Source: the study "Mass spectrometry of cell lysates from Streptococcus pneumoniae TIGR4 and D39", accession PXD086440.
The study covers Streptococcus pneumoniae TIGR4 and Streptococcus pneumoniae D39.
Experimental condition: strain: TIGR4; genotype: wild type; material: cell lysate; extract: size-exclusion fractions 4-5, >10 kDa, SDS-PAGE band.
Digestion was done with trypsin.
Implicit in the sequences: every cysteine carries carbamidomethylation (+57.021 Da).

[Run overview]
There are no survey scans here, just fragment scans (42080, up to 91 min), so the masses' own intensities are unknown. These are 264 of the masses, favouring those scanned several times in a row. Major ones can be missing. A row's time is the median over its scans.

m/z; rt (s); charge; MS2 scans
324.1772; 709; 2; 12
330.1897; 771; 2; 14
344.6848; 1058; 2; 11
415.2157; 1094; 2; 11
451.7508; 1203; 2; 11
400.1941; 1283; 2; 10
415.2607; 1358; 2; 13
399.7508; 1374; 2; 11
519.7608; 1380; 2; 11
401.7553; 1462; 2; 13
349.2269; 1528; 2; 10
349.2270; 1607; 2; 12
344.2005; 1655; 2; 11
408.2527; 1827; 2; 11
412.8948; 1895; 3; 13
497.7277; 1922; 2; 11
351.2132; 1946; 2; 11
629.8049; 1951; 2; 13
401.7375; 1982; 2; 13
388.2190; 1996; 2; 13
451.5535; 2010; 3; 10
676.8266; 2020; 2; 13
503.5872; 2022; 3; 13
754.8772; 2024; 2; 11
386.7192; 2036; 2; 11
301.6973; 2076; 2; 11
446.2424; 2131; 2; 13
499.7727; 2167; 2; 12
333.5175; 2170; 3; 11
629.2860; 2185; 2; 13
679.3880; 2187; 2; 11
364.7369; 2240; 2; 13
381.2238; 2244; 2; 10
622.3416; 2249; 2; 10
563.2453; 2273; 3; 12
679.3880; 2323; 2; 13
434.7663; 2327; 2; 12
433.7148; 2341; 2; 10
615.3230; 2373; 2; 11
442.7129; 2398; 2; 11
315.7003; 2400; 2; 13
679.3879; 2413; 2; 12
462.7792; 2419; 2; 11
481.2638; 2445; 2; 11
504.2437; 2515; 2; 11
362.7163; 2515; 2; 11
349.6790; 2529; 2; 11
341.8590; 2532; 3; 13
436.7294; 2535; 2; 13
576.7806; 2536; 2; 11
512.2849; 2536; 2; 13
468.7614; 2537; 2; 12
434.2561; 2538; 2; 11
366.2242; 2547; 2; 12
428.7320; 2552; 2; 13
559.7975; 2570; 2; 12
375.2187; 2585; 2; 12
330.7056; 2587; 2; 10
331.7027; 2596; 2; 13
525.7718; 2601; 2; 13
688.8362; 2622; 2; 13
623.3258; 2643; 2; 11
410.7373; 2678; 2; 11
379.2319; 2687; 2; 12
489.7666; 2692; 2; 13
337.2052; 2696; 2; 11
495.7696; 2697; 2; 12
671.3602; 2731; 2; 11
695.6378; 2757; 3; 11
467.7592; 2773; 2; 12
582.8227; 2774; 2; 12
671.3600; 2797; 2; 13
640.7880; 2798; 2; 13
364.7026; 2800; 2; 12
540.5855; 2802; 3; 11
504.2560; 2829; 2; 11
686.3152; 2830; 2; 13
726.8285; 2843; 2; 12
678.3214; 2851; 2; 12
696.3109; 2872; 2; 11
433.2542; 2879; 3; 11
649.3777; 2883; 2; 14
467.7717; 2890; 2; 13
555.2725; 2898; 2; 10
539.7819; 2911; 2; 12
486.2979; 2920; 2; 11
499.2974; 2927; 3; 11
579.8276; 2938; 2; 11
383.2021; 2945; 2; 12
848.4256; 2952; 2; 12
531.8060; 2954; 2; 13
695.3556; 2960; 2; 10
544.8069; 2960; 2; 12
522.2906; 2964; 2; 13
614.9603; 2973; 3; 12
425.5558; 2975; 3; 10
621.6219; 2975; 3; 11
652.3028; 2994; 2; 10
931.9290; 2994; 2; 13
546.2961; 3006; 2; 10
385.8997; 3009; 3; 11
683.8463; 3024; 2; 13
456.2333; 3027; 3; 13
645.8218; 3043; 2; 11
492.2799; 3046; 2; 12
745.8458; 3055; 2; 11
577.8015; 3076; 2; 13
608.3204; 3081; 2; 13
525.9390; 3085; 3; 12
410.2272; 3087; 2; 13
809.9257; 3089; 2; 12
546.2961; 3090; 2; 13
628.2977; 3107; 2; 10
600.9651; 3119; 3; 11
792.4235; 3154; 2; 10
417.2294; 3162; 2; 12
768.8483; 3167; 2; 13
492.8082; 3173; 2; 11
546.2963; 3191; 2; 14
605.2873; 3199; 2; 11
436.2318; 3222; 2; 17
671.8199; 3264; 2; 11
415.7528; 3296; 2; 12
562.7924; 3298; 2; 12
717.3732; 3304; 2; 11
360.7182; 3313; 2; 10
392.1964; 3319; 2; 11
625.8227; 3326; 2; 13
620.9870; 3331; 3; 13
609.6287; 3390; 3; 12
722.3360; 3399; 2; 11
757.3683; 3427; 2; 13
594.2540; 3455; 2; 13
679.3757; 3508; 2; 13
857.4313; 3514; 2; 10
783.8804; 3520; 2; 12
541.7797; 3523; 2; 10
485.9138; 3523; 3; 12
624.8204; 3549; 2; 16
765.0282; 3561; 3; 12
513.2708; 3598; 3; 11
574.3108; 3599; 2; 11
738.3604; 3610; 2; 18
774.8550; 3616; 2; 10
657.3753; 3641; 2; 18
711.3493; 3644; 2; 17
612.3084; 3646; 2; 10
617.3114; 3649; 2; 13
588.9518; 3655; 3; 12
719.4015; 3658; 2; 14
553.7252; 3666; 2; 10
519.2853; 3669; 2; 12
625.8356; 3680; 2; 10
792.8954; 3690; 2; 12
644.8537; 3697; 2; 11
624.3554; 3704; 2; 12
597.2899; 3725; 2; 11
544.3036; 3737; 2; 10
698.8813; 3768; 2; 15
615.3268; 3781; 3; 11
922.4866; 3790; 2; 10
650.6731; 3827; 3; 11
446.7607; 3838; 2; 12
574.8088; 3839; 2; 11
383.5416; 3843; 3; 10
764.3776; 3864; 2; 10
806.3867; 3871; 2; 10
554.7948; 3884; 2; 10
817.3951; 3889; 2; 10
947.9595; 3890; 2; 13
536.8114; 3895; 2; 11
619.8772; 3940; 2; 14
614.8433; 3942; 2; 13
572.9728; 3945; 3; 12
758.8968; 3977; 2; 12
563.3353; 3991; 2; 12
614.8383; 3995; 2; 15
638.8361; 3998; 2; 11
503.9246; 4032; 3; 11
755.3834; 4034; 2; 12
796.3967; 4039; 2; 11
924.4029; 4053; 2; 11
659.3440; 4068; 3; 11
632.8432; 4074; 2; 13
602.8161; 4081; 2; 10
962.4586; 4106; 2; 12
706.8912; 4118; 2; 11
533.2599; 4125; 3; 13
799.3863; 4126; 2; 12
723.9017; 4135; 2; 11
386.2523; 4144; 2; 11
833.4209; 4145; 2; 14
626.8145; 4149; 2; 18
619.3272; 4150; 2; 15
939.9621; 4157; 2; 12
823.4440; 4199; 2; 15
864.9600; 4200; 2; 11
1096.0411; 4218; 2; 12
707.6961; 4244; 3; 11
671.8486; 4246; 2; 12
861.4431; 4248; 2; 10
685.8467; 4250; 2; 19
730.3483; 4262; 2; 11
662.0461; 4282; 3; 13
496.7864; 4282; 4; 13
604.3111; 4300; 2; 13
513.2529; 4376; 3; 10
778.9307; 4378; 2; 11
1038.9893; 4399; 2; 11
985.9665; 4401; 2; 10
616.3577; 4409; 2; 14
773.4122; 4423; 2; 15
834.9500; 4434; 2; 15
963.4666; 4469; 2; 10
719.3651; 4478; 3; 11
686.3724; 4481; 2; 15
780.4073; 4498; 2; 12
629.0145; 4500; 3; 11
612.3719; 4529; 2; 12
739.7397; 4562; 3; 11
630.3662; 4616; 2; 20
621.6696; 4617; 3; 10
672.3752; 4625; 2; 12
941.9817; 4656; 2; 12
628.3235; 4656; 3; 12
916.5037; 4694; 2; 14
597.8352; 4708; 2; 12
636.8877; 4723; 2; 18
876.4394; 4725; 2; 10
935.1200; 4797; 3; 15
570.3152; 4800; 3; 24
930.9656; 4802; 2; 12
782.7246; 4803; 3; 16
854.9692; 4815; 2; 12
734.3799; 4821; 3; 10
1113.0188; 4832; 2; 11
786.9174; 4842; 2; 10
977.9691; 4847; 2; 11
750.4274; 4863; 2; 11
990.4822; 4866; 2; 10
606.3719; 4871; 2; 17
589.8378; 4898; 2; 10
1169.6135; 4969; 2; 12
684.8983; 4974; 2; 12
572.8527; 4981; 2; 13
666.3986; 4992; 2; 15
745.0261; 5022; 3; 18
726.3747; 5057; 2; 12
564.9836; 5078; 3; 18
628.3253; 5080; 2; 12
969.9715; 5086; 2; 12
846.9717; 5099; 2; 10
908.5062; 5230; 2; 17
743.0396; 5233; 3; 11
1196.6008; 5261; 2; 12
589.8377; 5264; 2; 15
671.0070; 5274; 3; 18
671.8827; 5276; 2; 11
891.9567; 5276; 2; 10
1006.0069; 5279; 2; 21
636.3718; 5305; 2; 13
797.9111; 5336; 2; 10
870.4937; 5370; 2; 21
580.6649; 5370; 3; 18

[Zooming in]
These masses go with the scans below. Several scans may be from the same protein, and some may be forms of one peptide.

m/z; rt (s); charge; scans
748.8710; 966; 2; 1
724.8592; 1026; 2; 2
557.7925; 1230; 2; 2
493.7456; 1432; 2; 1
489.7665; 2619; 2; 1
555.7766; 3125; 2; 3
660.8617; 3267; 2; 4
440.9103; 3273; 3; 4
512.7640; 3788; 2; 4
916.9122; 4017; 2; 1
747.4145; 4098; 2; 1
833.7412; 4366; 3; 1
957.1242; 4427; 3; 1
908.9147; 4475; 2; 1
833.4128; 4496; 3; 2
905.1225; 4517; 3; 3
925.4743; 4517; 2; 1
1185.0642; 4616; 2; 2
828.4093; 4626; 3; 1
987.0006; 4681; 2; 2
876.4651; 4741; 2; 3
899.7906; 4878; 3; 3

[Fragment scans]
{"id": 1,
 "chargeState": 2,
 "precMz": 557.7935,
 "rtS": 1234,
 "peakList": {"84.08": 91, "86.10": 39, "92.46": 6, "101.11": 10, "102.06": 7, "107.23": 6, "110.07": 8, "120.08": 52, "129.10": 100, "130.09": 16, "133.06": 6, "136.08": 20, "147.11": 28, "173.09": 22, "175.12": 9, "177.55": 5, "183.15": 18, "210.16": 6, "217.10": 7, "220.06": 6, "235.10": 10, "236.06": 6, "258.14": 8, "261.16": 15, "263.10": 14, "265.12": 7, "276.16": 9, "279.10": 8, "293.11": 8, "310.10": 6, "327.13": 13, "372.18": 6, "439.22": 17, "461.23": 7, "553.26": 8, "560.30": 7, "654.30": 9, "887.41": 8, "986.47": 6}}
Putative peptide: KVGLYDYEK
How sure: 99%
Also possible: none
From: Oligopeptide-binding protein AliA (aliA, P35592)
Peaks accounted for: 147.11 -> y1, 276.16 -> y2, 439.22 -> y3, 887.41 -> y7, 986.47 -> y8, 129.10 -> y1-18, 130.09 -> y1-17, 258.14 -> y2-18, 210.16 -> b2-18, 101.11 -> a1, 86.10 -> imm. L/I, 102.06 -> imm. E, 136.08 -> imm. Y

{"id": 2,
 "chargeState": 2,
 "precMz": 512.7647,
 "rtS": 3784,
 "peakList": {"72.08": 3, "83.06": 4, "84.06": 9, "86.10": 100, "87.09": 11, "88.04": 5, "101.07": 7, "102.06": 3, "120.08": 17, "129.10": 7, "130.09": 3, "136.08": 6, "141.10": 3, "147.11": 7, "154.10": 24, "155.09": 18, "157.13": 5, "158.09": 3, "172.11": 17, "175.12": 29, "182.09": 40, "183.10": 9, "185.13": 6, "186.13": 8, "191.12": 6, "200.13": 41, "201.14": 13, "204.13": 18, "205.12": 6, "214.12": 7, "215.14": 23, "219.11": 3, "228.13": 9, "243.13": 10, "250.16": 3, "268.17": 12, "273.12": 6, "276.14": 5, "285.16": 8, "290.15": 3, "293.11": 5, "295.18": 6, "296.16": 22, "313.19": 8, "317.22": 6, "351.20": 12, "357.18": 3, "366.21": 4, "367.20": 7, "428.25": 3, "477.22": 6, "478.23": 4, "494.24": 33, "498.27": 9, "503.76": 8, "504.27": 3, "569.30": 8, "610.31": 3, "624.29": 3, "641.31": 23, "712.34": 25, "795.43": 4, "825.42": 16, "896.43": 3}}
Putative peptide: QAIAFGFDR
How sure: 90%
Also possible: QALAFGFDR, 10%
Leucine and isoleucine cannot be told apart here.
From: Oligopeptide-binding protein AliA (aliA, P35592)
Fragments explained for the first candidate: 175.12 -> y1, 494.24 -> y4, 641.31 -> y5, 712.34 -> y6, 825.42 -> y7, 313.19 -> b3, 158.09 -> y1-17, 273.12 -> y2-17, 477.22 -> y4-17, 182.09 -> b2-18, 295.18 -> b3-18, 296.16 -> b3-17, 366.21 -> b4-18, 367.20 -> b4-17, 101.07 -> a1, 172.11 -> a2, 503.76 -> p-18(2+), 157.13 -> int. AI-28, 185.13 -> int. AI, 191.12 -> int. AF-28, 219.11 -> int. AF, 276.14 -> int. AFG, 86.10 -> imm. L/I, 88.04 -> imm. D, 120.08 -> imm. F

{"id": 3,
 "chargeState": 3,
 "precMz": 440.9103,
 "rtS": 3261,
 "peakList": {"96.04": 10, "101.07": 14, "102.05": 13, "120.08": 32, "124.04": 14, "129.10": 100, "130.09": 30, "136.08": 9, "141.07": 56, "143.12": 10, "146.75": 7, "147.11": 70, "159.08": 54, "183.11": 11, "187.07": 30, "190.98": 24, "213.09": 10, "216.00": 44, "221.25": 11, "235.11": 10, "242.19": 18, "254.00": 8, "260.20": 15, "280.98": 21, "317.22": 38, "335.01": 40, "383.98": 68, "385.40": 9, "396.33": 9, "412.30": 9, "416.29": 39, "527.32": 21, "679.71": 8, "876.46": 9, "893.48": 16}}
Putative peptide: GEIKDFSQVGIK
How sure: 99%
Also possible: none
From: Oligopeptide-binding protein AliA (aliA, P35592)
Peaks accounted for: 147.11 -> y1, 260.20 -> y2, 317.22 -> y3, 416.29 -> y4, 893.48 -> y8, 187.07 -> b2, 129.10 -> y1-18, 130.09 -> y1-17, 242.19 -> y2-18, 527.32 -> y5-17, 876.46 -> y8-17, 159.08 -> a2, 101.07 -> imm. Q, 102.05 -> imm. E, 120.08 -> imm. F

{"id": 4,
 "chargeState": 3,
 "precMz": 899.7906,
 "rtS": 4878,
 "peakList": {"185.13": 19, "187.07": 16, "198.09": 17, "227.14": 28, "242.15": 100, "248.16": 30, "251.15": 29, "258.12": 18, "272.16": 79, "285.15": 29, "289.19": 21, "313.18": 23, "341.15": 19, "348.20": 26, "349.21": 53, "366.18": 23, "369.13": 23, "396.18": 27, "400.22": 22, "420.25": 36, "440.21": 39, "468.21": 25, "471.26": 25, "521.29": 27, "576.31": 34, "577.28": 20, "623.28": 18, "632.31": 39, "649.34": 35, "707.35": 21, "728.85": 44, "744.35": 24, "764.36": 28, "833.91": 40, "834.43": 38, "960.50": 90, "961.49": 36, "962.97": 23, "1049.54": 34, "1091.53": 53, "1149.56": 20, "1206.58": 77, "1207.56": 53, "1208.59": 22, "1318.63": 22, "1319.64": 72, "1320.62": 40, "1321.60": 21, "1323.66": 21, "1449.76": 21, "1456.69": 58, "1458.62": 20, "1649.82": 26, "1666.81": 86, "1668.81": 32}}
Putative peptide: SALQAEGVQFPIHLDMPVDQTATTK
How sure: 99%
Also possible: none
From: Oligopeptide-binding protein AliA (aliA, P35592)
Peaks accounted for: 248.16 -> y2, 349.21 -> y3, 420.25 -> y4, 521.29 -> y5, 649.34 -> y6, 764.36 -> y7, 960.50 -> y9, 1091.53 -> y10, 1206.58 -> y11, 1319.64 -> y12, 1456.69 -> y13, 728.85 -> y13(2+), 1666.81 -> y15, 833.91 -> y15(2+), 1049.54 -> y19(2+), 1149.56 -> y21(2+), 272.16 -> b3, 400.22 -> b4, 471.26 -> b5, 632.31 -> y6-17, 1649.82 -> y15-17, 962.97 -> y17-17(2+), 185.13 -> int. AL, 242.15 -> int. LQ, 251.15 -> int. IH, 285.15 -> int. GVQ, 313.18 -> int. ALQ, 348.20 -> int. PIH, 440.21 -> int. PVDQ, 576.31 -> int. PIHLD, 707.35 -> int. PIHLDM

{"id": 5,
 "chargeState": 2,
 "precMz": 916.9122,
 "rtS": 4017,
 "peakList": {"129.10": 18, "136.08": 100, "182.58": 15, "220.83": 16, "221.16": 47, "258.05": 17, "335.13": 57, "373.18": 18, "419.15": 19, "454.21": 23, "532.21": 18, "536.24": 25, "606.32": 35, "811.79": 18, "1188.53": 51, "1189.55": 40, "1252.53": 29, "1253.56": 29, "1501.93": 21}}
Putative peptide: YGNFVPSM[+15.9949]AEDWSVSK
How sure: 60%
Also possible: none of these, 40%
From: Oligopeptide-binding protein AliA (aliA, P35592), if the peptide is right
Peaks accounted for: 606.32 -> y5, 1252.53 -> y11, 335.13 -> b3, 129.10 -> y1-18, 532.21 -> int. PSM[+15.9949]AE, 136.08 -> imm. Y

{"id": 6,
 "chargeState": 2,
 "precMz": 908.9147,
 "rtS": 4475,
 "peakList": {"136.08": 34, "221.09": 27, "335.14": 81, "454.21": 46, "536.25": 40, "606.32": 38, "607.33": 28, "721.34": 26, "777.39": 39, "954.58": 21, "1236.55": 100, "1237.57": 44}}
Putative peptide: YGNFVPSMAEDWSVSK
How sure: 90%
Also possible: none
From: Oligopeptide-binding protein AliA (aliA, P35592)
Peaks accounted for: 606.32 -> y5, 1236.55 -> y11, 221.09 -> b2, 335.14 -> b3, 136.08 -> imm. Y

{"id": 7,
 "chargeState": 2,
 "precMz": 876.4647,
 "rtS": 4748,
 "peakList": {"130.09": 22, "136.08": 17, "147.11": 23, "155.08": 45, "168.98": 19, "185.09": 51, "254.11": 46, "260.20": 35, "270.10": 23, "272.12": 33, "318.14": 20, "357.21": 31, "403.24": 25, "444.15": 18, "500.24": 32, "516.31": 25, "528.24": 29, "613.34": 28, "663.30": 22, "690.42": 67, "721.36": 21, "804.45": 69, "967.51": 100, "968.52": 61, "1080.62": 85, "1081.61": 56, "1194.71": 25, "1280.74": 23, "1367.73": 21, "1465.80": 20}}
Putative peptide: ATDPSSLLYNGPYLLK
How sure: 45%
Also possible: ATDPSSILYNGPYLLK, 45%
Leucine and isoleucine cannot be told apart here.
From: Oligopeptide-binding protein AliA (aliA, P35592)
Fragments explained for the first candidate: 147.11 -> y1, 260.20 -> y2, 690.42 -> y6, 804.45 -> y7, 967.51 -> y8, 1080.62 -> y9, 1280.74 -> y11, 130.09 -> y1-17, 155.08 -> b2-18, 270.10 -> b3-18, 185.09 -> int. PS, 254.11 -> int. PSS-18, 272.12 -> int. PSS, 318.14 -> int. GPY, 136.08 -> imm. Y

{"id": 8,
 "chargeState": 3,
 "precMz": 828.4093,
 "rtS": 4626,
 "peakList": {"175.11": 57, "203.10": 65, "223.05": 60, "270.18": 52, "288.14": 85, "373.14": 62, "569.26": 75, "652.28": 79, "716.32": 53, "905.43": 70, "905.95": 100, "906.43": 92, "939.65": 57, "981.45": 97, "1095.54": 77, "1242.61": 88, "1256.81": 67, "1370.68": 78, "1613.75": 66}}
Putative peptide: TTMGVLAPVNEEFLNSKGDDFAK
How sure: 90%
Also possible: none
From: Oligopeptide-binding protein AliA (aliA, P35592)
Peaks accounted for: 652.28 -> y6, 981.45 -> y9, 1370.68 -> y12, 1613.75 -> y14, 905.43 -> y16(2+), 203.10 -> b2, 1242.61 -> b12, 1095.54 -> b11-18, 175.11 -> a2, 270.18 -> int. GVL, 288.14 -> int. MGV, 373.14 -> int. NEE

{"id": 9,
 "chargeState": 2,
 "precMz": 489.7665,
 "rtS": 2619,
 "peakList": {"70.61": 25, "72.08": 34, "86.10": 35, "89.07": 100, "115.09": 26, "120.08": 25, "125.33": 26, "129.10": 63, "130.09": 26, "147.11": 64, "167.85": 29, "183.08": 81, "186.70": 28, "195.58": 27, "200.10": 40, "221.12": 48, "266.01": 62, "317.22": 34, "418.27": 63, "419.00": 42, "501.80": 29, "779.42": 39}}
Putative peptide: AQDFVTGLK
How sure: 90%
Also possible: AQDFVTGIK, 10%
Leucine and isoleucine cannot be told apart here.
From: Oligopeptide-binding protein AliA (aliA, P35592)
Fragments explained for the first candidate: 147.11 -> y1, 317.22 -> y3, 418.27 -> y4, 779.42 -> y7, 200.10 -> b2, 129.10 -> y1-18, 130.09 -> y1-17, 183.08 -> b2-17, 72.08 -> imm. V, 86.10 -> imm. L/I, 120.08 -> imm. F

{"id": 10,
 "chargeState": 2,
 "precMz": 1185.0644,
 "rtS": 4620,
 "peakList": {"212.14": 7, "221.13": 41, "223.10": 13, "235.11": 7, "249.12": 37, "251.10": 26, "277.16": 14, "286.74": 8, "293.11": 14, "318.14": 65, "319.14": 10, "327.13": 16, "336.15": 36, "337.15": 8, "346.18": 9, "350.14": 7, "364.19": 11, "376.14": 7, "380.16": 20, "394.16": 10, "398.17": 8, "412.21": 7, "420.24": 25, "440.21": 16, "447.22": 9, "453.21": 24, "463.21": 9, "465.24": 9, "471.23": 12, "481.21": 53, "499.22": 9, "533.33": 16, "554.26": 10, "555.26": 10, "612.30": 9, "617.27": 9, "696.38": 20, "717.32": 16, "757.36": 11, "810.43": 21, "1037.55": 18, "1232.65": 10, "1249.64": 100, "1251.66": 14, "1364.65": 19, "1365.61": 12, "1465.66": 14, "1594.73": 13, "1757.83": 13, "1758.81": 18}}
Putative peptide: TFSYIYETDPDNLNYLTTAK
How sure: 99%
Also possible: none
From: Oligopeptide-binding protein AliA (aliA, P35592)
Peaks accounted for: 420.24 -> y4, 533.33 -> y5, 696.38 -> y6, 810.43 -> y7, 1037.55 -> y9, 1249.64 -> y11, 1364.65 -> y12, 1757.83 -> y15, 336.15 -> b3, 499.22 -> b4, 612.30 -> b5, 318.14 -> b3-18, 481.21 -> b4-18, 757.36 -> b6-18, 221.13 -> a2, 235.11 -> int. FS, 251.10 -> int. SY, 293.11 -> int. YE, 327.13 -> int. PDN, 346.18 -> int. SYI-18, 364.19 -> int. SYI, 380.16 -> int. FSY-18, 398.17 -> int. FSY, 440.21 -> int. PDNL, 554.26 -> int. PDNLN, 717.32 -> int. PDNLNY

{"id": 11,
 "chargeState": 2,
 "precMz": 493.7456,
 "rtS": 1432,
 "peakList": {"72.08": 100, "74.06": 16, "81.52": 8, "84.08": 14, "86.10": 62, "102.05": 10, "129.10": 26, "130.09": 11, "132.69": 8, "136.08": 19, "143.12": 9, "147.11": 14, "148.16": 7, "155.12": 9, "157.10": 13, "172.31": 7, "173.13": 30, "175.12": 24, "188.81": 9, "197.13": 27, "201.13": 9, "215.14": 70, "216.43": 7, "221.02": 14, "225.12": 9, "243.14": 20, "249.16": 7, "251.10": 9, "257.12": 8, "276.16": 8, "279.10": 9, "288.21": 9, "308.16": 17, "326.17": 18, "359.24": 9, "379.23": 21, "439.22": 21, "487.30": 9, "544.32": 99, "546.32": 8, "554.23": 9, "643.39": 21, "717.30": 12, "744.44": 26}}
Against scan 1, this peptide measures about 128.10 Da lighter. The peaks in common include scan 1's y1, y2 and y3.
Putative peptide: VGLYDYEK
How sure: 98%
Also possible: none
From: Oligopeptide-binding protein AliA (aliA, P35592)
Peaks accounted for: 147.11 -> y1, 276.16 -> y2, 439.22 -> y3, 717.30 -> y5, 157.10 -> b2, 130.09 -> y1-17, 129.10 -> a2, 72.08 -> imm. V, 84.08 -> imm. K-17, 86.10 -> imm. L/I, 102.05 -> imm. E, 136.08 -> imm. Y
Apparently also in the isolation window: ELTVGQAIR [z=2] - 175.12 -> y1, 487.30 -> y4, 544.32 -> y5, 643.39 -> y6, 744.44 -> y7

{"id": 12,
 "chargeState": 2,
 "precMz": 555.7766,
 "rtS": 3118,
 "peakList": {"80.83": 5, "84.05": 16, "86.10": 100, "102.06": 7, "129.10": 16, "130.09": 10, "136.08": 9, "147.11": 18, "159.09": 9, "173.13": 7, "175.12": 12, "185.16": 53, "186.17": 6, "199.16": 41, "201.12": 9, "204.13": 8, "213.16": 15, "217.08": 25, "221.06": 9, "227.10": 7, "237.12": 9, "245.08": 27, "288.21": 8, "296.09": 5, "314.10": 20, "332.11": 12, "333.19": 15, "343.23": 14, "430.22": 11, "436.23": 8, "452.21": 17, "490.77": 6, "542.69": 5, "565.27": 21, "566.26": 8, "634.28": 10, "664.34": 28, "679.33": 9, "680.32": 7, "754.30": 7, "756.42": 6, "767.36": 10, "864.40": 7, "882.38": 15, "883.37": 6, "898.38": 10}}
Putative peptide: LVTYGDEWK
How sure: 98%
Also possible: none
From: Oligopeptide-binding protein AliA (aliA, P35592)
Peaks accounted for: 147.11 -> y1, 333.19 -> y2, 634.28 -> y5, 898.38 -> y7, 213.16 -> b2, 129.10 -> y1-18, 130.09 -> y1-17, 185.16 -> a2, 86.10 -> imm. L/I, 136.08 -> imm. Y, 159.09 -> imm. W

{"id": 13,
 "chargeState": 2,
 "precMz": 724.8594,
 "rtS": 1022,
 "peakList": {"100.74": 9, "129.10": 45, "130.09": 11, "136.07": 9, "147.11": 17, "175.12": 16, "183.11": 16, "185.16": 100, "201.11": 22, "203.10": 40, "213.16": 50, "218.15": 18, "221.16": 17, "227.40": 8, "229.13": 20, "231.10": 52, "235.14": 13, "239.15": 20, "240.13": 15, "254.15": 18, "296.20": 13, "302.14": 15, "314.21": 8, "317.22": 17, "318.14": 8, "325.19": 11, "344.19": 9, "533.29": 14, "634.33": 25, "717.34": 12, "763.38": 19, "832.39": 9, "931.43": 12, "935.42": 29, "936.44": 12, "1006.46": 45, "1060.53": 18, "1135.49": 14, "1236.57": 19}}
Putative peptide: LVTEAGDETTDVAK
How sure: 99%
Also possible: none
From: Oligopeptide-binding protein AliA (aliA, P35592)
Peaks accounted for: 147.11 -> y1, 218.15 -> y2, 317.22 -> y3, 533.29 -> y5, 634.33 -> y6, 763.38 -> y7, 935.42 -> y9, 1006.46 -> y10, 1135.49 -> y11, 1236.57 -> y12, 213.16 -> b2, 314.21 -> b3, 129.10 -> y1-18, 130.09 -> y1-17, 296.20 -> b3-18, 185.16 -> a2, 203.10 -> int. TT, 231.10 -> int. TE

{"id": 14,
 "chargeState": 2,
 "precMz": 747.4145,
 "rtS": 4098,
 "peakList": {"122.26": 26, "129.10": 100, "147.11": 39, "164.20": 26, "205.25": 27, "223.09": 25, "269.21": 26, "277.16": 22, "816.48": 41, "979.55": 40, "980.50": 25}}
Putative peptide: KSDALYLVQESIK
How sure: 90%
Also possible: none
From: Oligopeptide-binding protein AliA (aliA, P35592)
Peaks accounted for: 147.11 -> y1, 816.48 -> y7, 979.55 -> y8, 129.10 -> y1-18

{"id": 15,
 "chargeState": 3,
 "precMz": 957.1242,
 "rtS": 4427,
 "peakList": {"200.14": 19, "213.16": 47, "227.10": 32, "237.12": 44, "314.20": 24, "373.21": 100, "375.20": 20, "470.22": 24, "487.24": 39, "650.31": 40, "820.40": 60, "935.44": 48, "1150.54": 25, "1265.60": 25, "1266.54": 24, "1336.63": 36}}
Putative peptide: LVTYGDEWKDVNLADSQDGLYNPEK
How sure: 90%
Also possible: none
From: Oligopeptide-binding protein AliA (aliA, P35592)
Peaks accounted for: 373.21 -> y3, 487.24 -> y4, 650.31 -> y5, 820.40 -> y7, 935.44 -> y8, 1150.54 -> y10, 213.16 -> b2, 314.20 -> b3, 470.22 -> y4-17, 227.10 -> int. PE

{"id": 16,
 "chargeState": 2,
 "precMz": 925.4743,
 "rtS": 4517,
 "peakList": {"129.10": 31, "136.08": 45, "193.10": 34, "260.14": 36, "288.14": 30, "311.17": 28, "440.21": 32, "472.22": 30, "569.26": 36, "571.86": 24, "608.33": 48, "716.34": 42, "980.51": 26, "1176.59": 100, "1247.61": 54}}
Putative peptide: TTMGVLAPVNEEFLNSK
How sure: 60%
Also possible: none of these, 40%
From: Oligopeptide-binding protein AliA (aliA, P35592), if the peptide is right
Peaks accounted for: 608.33 -> y5, 1176.59 -> y10, 1247.61 -> y11, 129.10 -> y1-18, 472.22 -> b5-18

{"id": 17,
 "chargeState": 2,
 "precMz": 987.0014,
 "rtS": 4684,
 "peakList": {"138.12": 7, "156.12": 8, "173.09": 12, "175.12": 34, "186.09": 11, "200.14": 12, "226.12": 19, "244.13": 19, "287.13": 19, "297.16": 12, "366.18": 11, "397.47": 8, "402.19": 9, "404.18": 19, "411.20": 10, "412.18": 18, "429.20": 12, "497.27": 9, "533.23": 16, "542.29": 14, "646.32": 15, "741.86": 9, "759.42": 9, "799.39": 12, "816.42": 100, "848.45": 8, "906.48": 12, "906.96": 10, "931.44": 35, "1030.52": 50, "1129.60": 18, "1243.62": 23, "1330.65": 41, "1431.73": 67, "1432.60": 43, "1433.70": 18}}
Putative peptide: AATANITSNVVDGLLENDR
How sure: 99%
Also possible: none
From: Oligopeptide-binding protein AliA (aliA, P35592)
Peaks accounted for: 175.12 -> y1, 404.18 -> y3, 533.23 -> y4, 646.32 -> y5, 816.42 -> y7, 931.44 -> y8, 1030.52 -> y9, 1129.60 -> y10, 1243.62 -> y11, 1330.65 -> y12, 1431.73 -> y13, 244.13 -> b3, 429.20 -> b5, 542.29 -> b6, 799.39 -> y7-17, 906.96 -> y17-18(2+), 226.12 -> b3-18, 297.16 -> b4-18, 411.20 -> b5-18, 412.18 -> b5-17, 173.09 -> int. AT, 186.09 -> int. AN, 287.13 -> int. TAN

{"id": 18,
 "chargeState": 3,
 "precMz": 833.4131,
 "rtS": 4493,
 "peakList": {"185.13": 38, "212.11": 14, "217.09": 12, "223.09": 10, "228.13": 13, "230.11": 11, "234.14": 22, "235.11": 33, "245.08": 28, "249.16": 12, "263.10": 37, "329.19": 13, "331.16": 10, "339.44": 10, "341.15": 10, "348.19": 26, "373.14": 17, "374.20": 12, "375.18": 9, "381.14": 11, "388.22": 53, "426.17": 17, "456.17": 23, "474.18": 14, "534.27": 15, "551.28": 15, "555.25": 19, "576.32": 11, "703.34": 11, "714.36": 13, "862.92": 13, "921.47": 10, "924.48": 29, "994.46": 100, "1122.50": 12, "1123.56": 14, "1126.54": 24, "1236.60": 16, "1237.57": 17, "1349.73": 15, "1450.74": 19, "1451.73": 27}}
Putative peptide: ALDEQTVQYTLNKPESFWNSK
How sure: 90%
Also possible: none
From: Oligopeptide-binding protein AliA (aliA, P35592)
Peaks accounted for: 234.14 -> y2, 348.19 -> y3, 534.27 -> y4, 994.46 -> y8, 1236.60 -> y10, 1450.74 -> y12, 185.13 -> b2, 331.16 -> y3-17, 862.92 -> y14-17(2+), 373.14 -> int. DEQ, 474.18 -> int. DEQT, 1451.73 -> y12 iso1

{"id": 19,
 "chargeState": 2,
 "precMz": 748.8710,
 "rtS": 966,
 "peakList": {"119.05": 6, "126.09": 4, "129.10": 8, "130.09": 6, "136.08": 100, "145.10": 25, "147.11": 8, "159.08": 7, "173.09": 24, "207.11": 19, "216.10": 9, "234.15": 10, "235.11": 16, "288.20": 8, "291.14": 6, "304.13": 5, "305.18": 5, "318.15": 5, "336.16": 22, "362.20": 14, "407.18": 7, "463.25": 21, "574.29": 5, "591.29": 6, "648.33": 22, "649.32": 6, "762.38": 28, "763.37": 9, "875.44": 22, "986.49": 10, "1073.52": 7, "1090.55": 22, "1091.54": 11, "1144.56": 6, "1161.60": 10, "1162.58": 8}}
Putative peptide: TAYASQLNGQTGASK
How sure: 99%
Also possible: none
From: Oligopeptide-binding protein AliA (aliA, P35592)
Peaks accounted for: 147.11 -> y1, 234.15 -> y2, 305.18 -> y3, 362.20 -> y4, 463.25 -> y5, 648.33 -> y7, 762.38 -> y8, 1090.55 -> y11, 1161.60 -> y12, 173.09 -> b2, 336.16 -> b3, 407.18 -> b4, 129.10 -> y1-18, 130.09 -> y1-17, 574.29 -> y6-17, 986.49 -> y10-17, 1073.52 -> y11-17, 1144.56 -> y12-17, 318.15 -> b3-18, 145.10 -> a2, 159.08 -> int. AS, 207.11 -> int. AY-28, 216.10 -> int. SQ, 235.11 -> int. AY, 136.08 -> imm. Y

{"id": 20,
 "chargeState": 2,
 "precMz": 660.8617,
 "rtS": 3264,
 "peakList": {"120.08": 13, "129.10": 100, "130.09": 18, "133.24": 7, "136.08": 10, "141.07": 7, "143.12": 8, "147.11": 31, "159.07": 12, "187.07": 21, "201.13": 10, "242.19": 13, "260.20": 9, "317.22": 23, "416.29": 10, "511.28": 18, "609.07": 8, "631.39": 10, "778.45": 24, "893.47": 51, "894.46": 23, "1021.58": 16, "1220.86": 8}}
The same neutral mass as scan 3, in a different charge state and at about the same time. Recurring here: scan 3's b2, y1, y2, y3, y4 and y8.
Putative peptide: GEIKDFSQVGIK
How sure: 99%
Also possible: none
From: Oligopeptide-binding protein AliA (aliA, P35592)
Peaks accounted for: 147.11 -> y1, 260.20 -> y2, 317.22 -> y3, 416.29 -> y4, 631.39 -> y6, 778.45 -> y7, 893.47 -> y8, 1021.58 -> y9, 511.28 -> y9(2+), 187.07 -> b2, 129.10 -> y1-18, 130.09 -> y1-17, 159.07 -> a2, 120.08 -> imm. F

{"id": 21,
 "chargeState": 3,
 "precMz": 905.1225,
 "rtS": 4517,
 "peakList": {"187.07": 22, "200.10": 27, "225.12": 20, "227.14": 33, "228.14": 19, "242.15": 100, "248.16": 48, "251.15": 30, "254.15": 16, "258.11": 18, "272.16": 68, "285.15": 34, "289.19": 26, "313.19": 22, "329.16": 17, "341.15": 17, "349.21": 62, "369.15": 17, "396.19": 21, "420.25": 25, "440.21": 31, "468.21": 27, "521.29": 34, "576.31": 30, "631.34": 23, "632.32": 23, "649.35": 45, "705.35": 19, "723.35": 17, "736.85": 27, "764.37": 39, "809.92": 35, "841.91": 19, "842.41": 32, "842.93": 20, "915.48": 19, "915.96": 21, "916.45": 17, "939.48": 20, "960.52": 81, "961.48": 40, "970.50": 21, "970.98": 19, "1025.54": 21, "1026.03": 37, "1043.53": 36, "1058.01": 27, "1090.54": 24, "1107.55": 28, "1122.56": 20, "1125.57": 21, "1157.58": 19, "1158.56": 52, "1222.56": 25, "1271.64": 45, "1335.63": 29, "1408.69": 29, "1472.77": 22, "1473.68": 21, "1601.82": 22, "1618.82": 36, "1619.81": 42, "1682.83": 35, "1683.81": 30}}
Compared with scan 4, the neutral mass is about 16.00 Da heavier. Recurring here: that scan's b3, y2, y3, y4, y5, y6, y7 and y9. Shifted by that mass, divided by the ion's charge: that scan's y11 to 1222.56, y12 to 1335.63, y13(2+) to 736.85, y15 to 1682.83, y15(2+) to 841.91.
Putative peptide: SALQAEGVQFPIHLDM[+15.9949]PVDQTATTK
How sure: 99%
Also possible: none
From: Oligopeptide-binding protein AliA (aliA, P35592)
Peaks accounted for: 248.16 -> y2, 349.21 -> y3, 420.25 -> y4, 521.29 -> y5, 649.35 -> y6, 764.37 -> y7, 960.52 -> y9, 1107.55 -> y10, 1222.56 -> y11, 1335.63 -> y12, 736.85 -> y13(2+), 1682.83 -> y15, 841.91 -> y15(2+), 1157.58 -> y21(2+), 272.16 -> b3, 631.34 -> y6-18, 632.32 -> y6-17, 1043.53 -> y10-64, 1158.56 -> y11-64, 1271.64 -> y12-64, 809.92 -> y15-64(2+), 970.50 -> y17-18(2+), 970.98 -> y17-17(2+), 1125.57 -> y21-64(2+), 254.15 -> b3-18, 285.15 -> int. GVQ, 440.21 -> int. PVDQ, 576.31 -> int. PIHLD, 842.41 -> y15(2+) iso1

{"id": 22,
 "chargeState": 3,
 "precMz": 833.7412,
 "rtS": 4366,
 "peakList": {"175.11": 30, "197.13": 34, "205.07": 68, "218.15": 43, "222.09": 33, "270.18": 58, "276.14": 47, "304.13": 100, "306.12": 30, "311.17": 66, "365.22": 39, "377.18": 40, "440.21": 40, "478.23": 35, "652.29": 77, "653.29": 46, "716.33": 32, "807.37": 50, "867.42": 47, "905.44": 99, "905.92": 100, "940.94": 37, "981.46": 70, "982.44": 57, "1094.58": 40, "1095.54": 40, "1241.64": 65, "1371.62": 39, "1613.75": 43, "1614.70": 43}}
Against scan 8, the neutral mass is about 16.00 Da heavier. Shared peaks include that scan's y6, y9, y14 and y16(2+).
Putative peptide: TTM[+15.9949]GVLAPVNEEFLNSKGDDFAK
How sure: 90%
Also possible: none
From: Oligopeptide-binding protein AliA (aliA, P35592)
Peaks accounted for: 218.15 -> y2, 365.22 -> y3, 652.29 -> y6, 867.42 -> y8, 981.46 -> y9, 1241.64 -> y11, 1613.75 -> y14, 807.37 -> y14(2+), 905.44 -> y16(2+), 940.94 -> y17(2+), 270.18 -> int. GVL, 304.13 -> int. M[+15.9949]GV, 311.17 -> int. PVN, 440.21 -> int. PVNE

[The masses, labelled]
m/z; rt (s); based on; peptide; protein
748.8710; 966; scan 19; TAYASQLNGQTGASK; aliA
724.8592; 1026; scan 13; LVTEAGDETTDVAK; aliA
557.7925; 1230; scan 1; KVGLYDYEK; aliA
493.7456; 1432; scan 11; VGLYDYEK; aliA
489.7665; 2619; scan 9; AQDFVTGLK; aliA
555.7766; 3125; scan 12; LVTYGDEWK; aliA
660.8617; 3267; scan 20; GEIKDFSQVGIK; aliA
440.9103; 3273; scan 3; GEIKDFSQVGIK; aliA
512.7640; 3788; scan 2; QAIAFGFDR; aliA
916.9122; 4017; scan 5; YGNFVPSM[+15.9949]AEDWSVSK (uncertain); aliA, if the peptide is right
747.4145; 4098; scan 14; KSDALYLVQESIK; aliA
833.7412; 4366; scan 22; TTM[+15.9949]GVLAPVNEEFLNSKGDDFAK; aliA
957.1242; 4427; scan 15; LVTYGDEWKDVNLADSQDGLYNPEK; aliA
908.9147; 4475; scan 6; YGNFVPSMAEDWSVSK; aliA
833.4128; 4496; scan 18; ALDEQTVQYTLNKPESFWNSK; aliA
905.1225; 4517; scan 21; SALQAEGVQFPIHLDM[+15.9949]PVDQTATTK; aliA
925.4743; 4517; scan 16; TTMGVLAPVNEEFLNSK (uncertain); aliA, if the peptide is right
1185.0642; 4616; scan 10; TFSYIYETDPDNLNYLTTAK; aliA
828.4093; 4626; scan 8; TTMGVLAPVNEEFLNSKGDDFAK; aliA
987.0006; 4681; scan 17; AATANITSNVVDGLLENDR; aliA
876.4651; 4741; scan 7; ATDPSSLLYNGPYLLK (I or L uncertain); aliA
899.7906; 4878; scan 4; SALQAEGVQFPIHLDMPVDQTATTK; aliA

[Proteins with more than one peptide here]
- Scans 1, 2, 3, 4, 6, 7, 8, 9, 10, 11, 12, 13, 14, 15, 17, 18, 19, 20, 21 and 22: 17 peptides of Oligopeptide-binding protein AliA (aliA, P35592). These scans cover residues 35-89, 117-125, 131-143, 151-222, 340-363, 390-414, 424-448 and 542-564 of its 660 residues. Scans 5 and 16 may belong here too.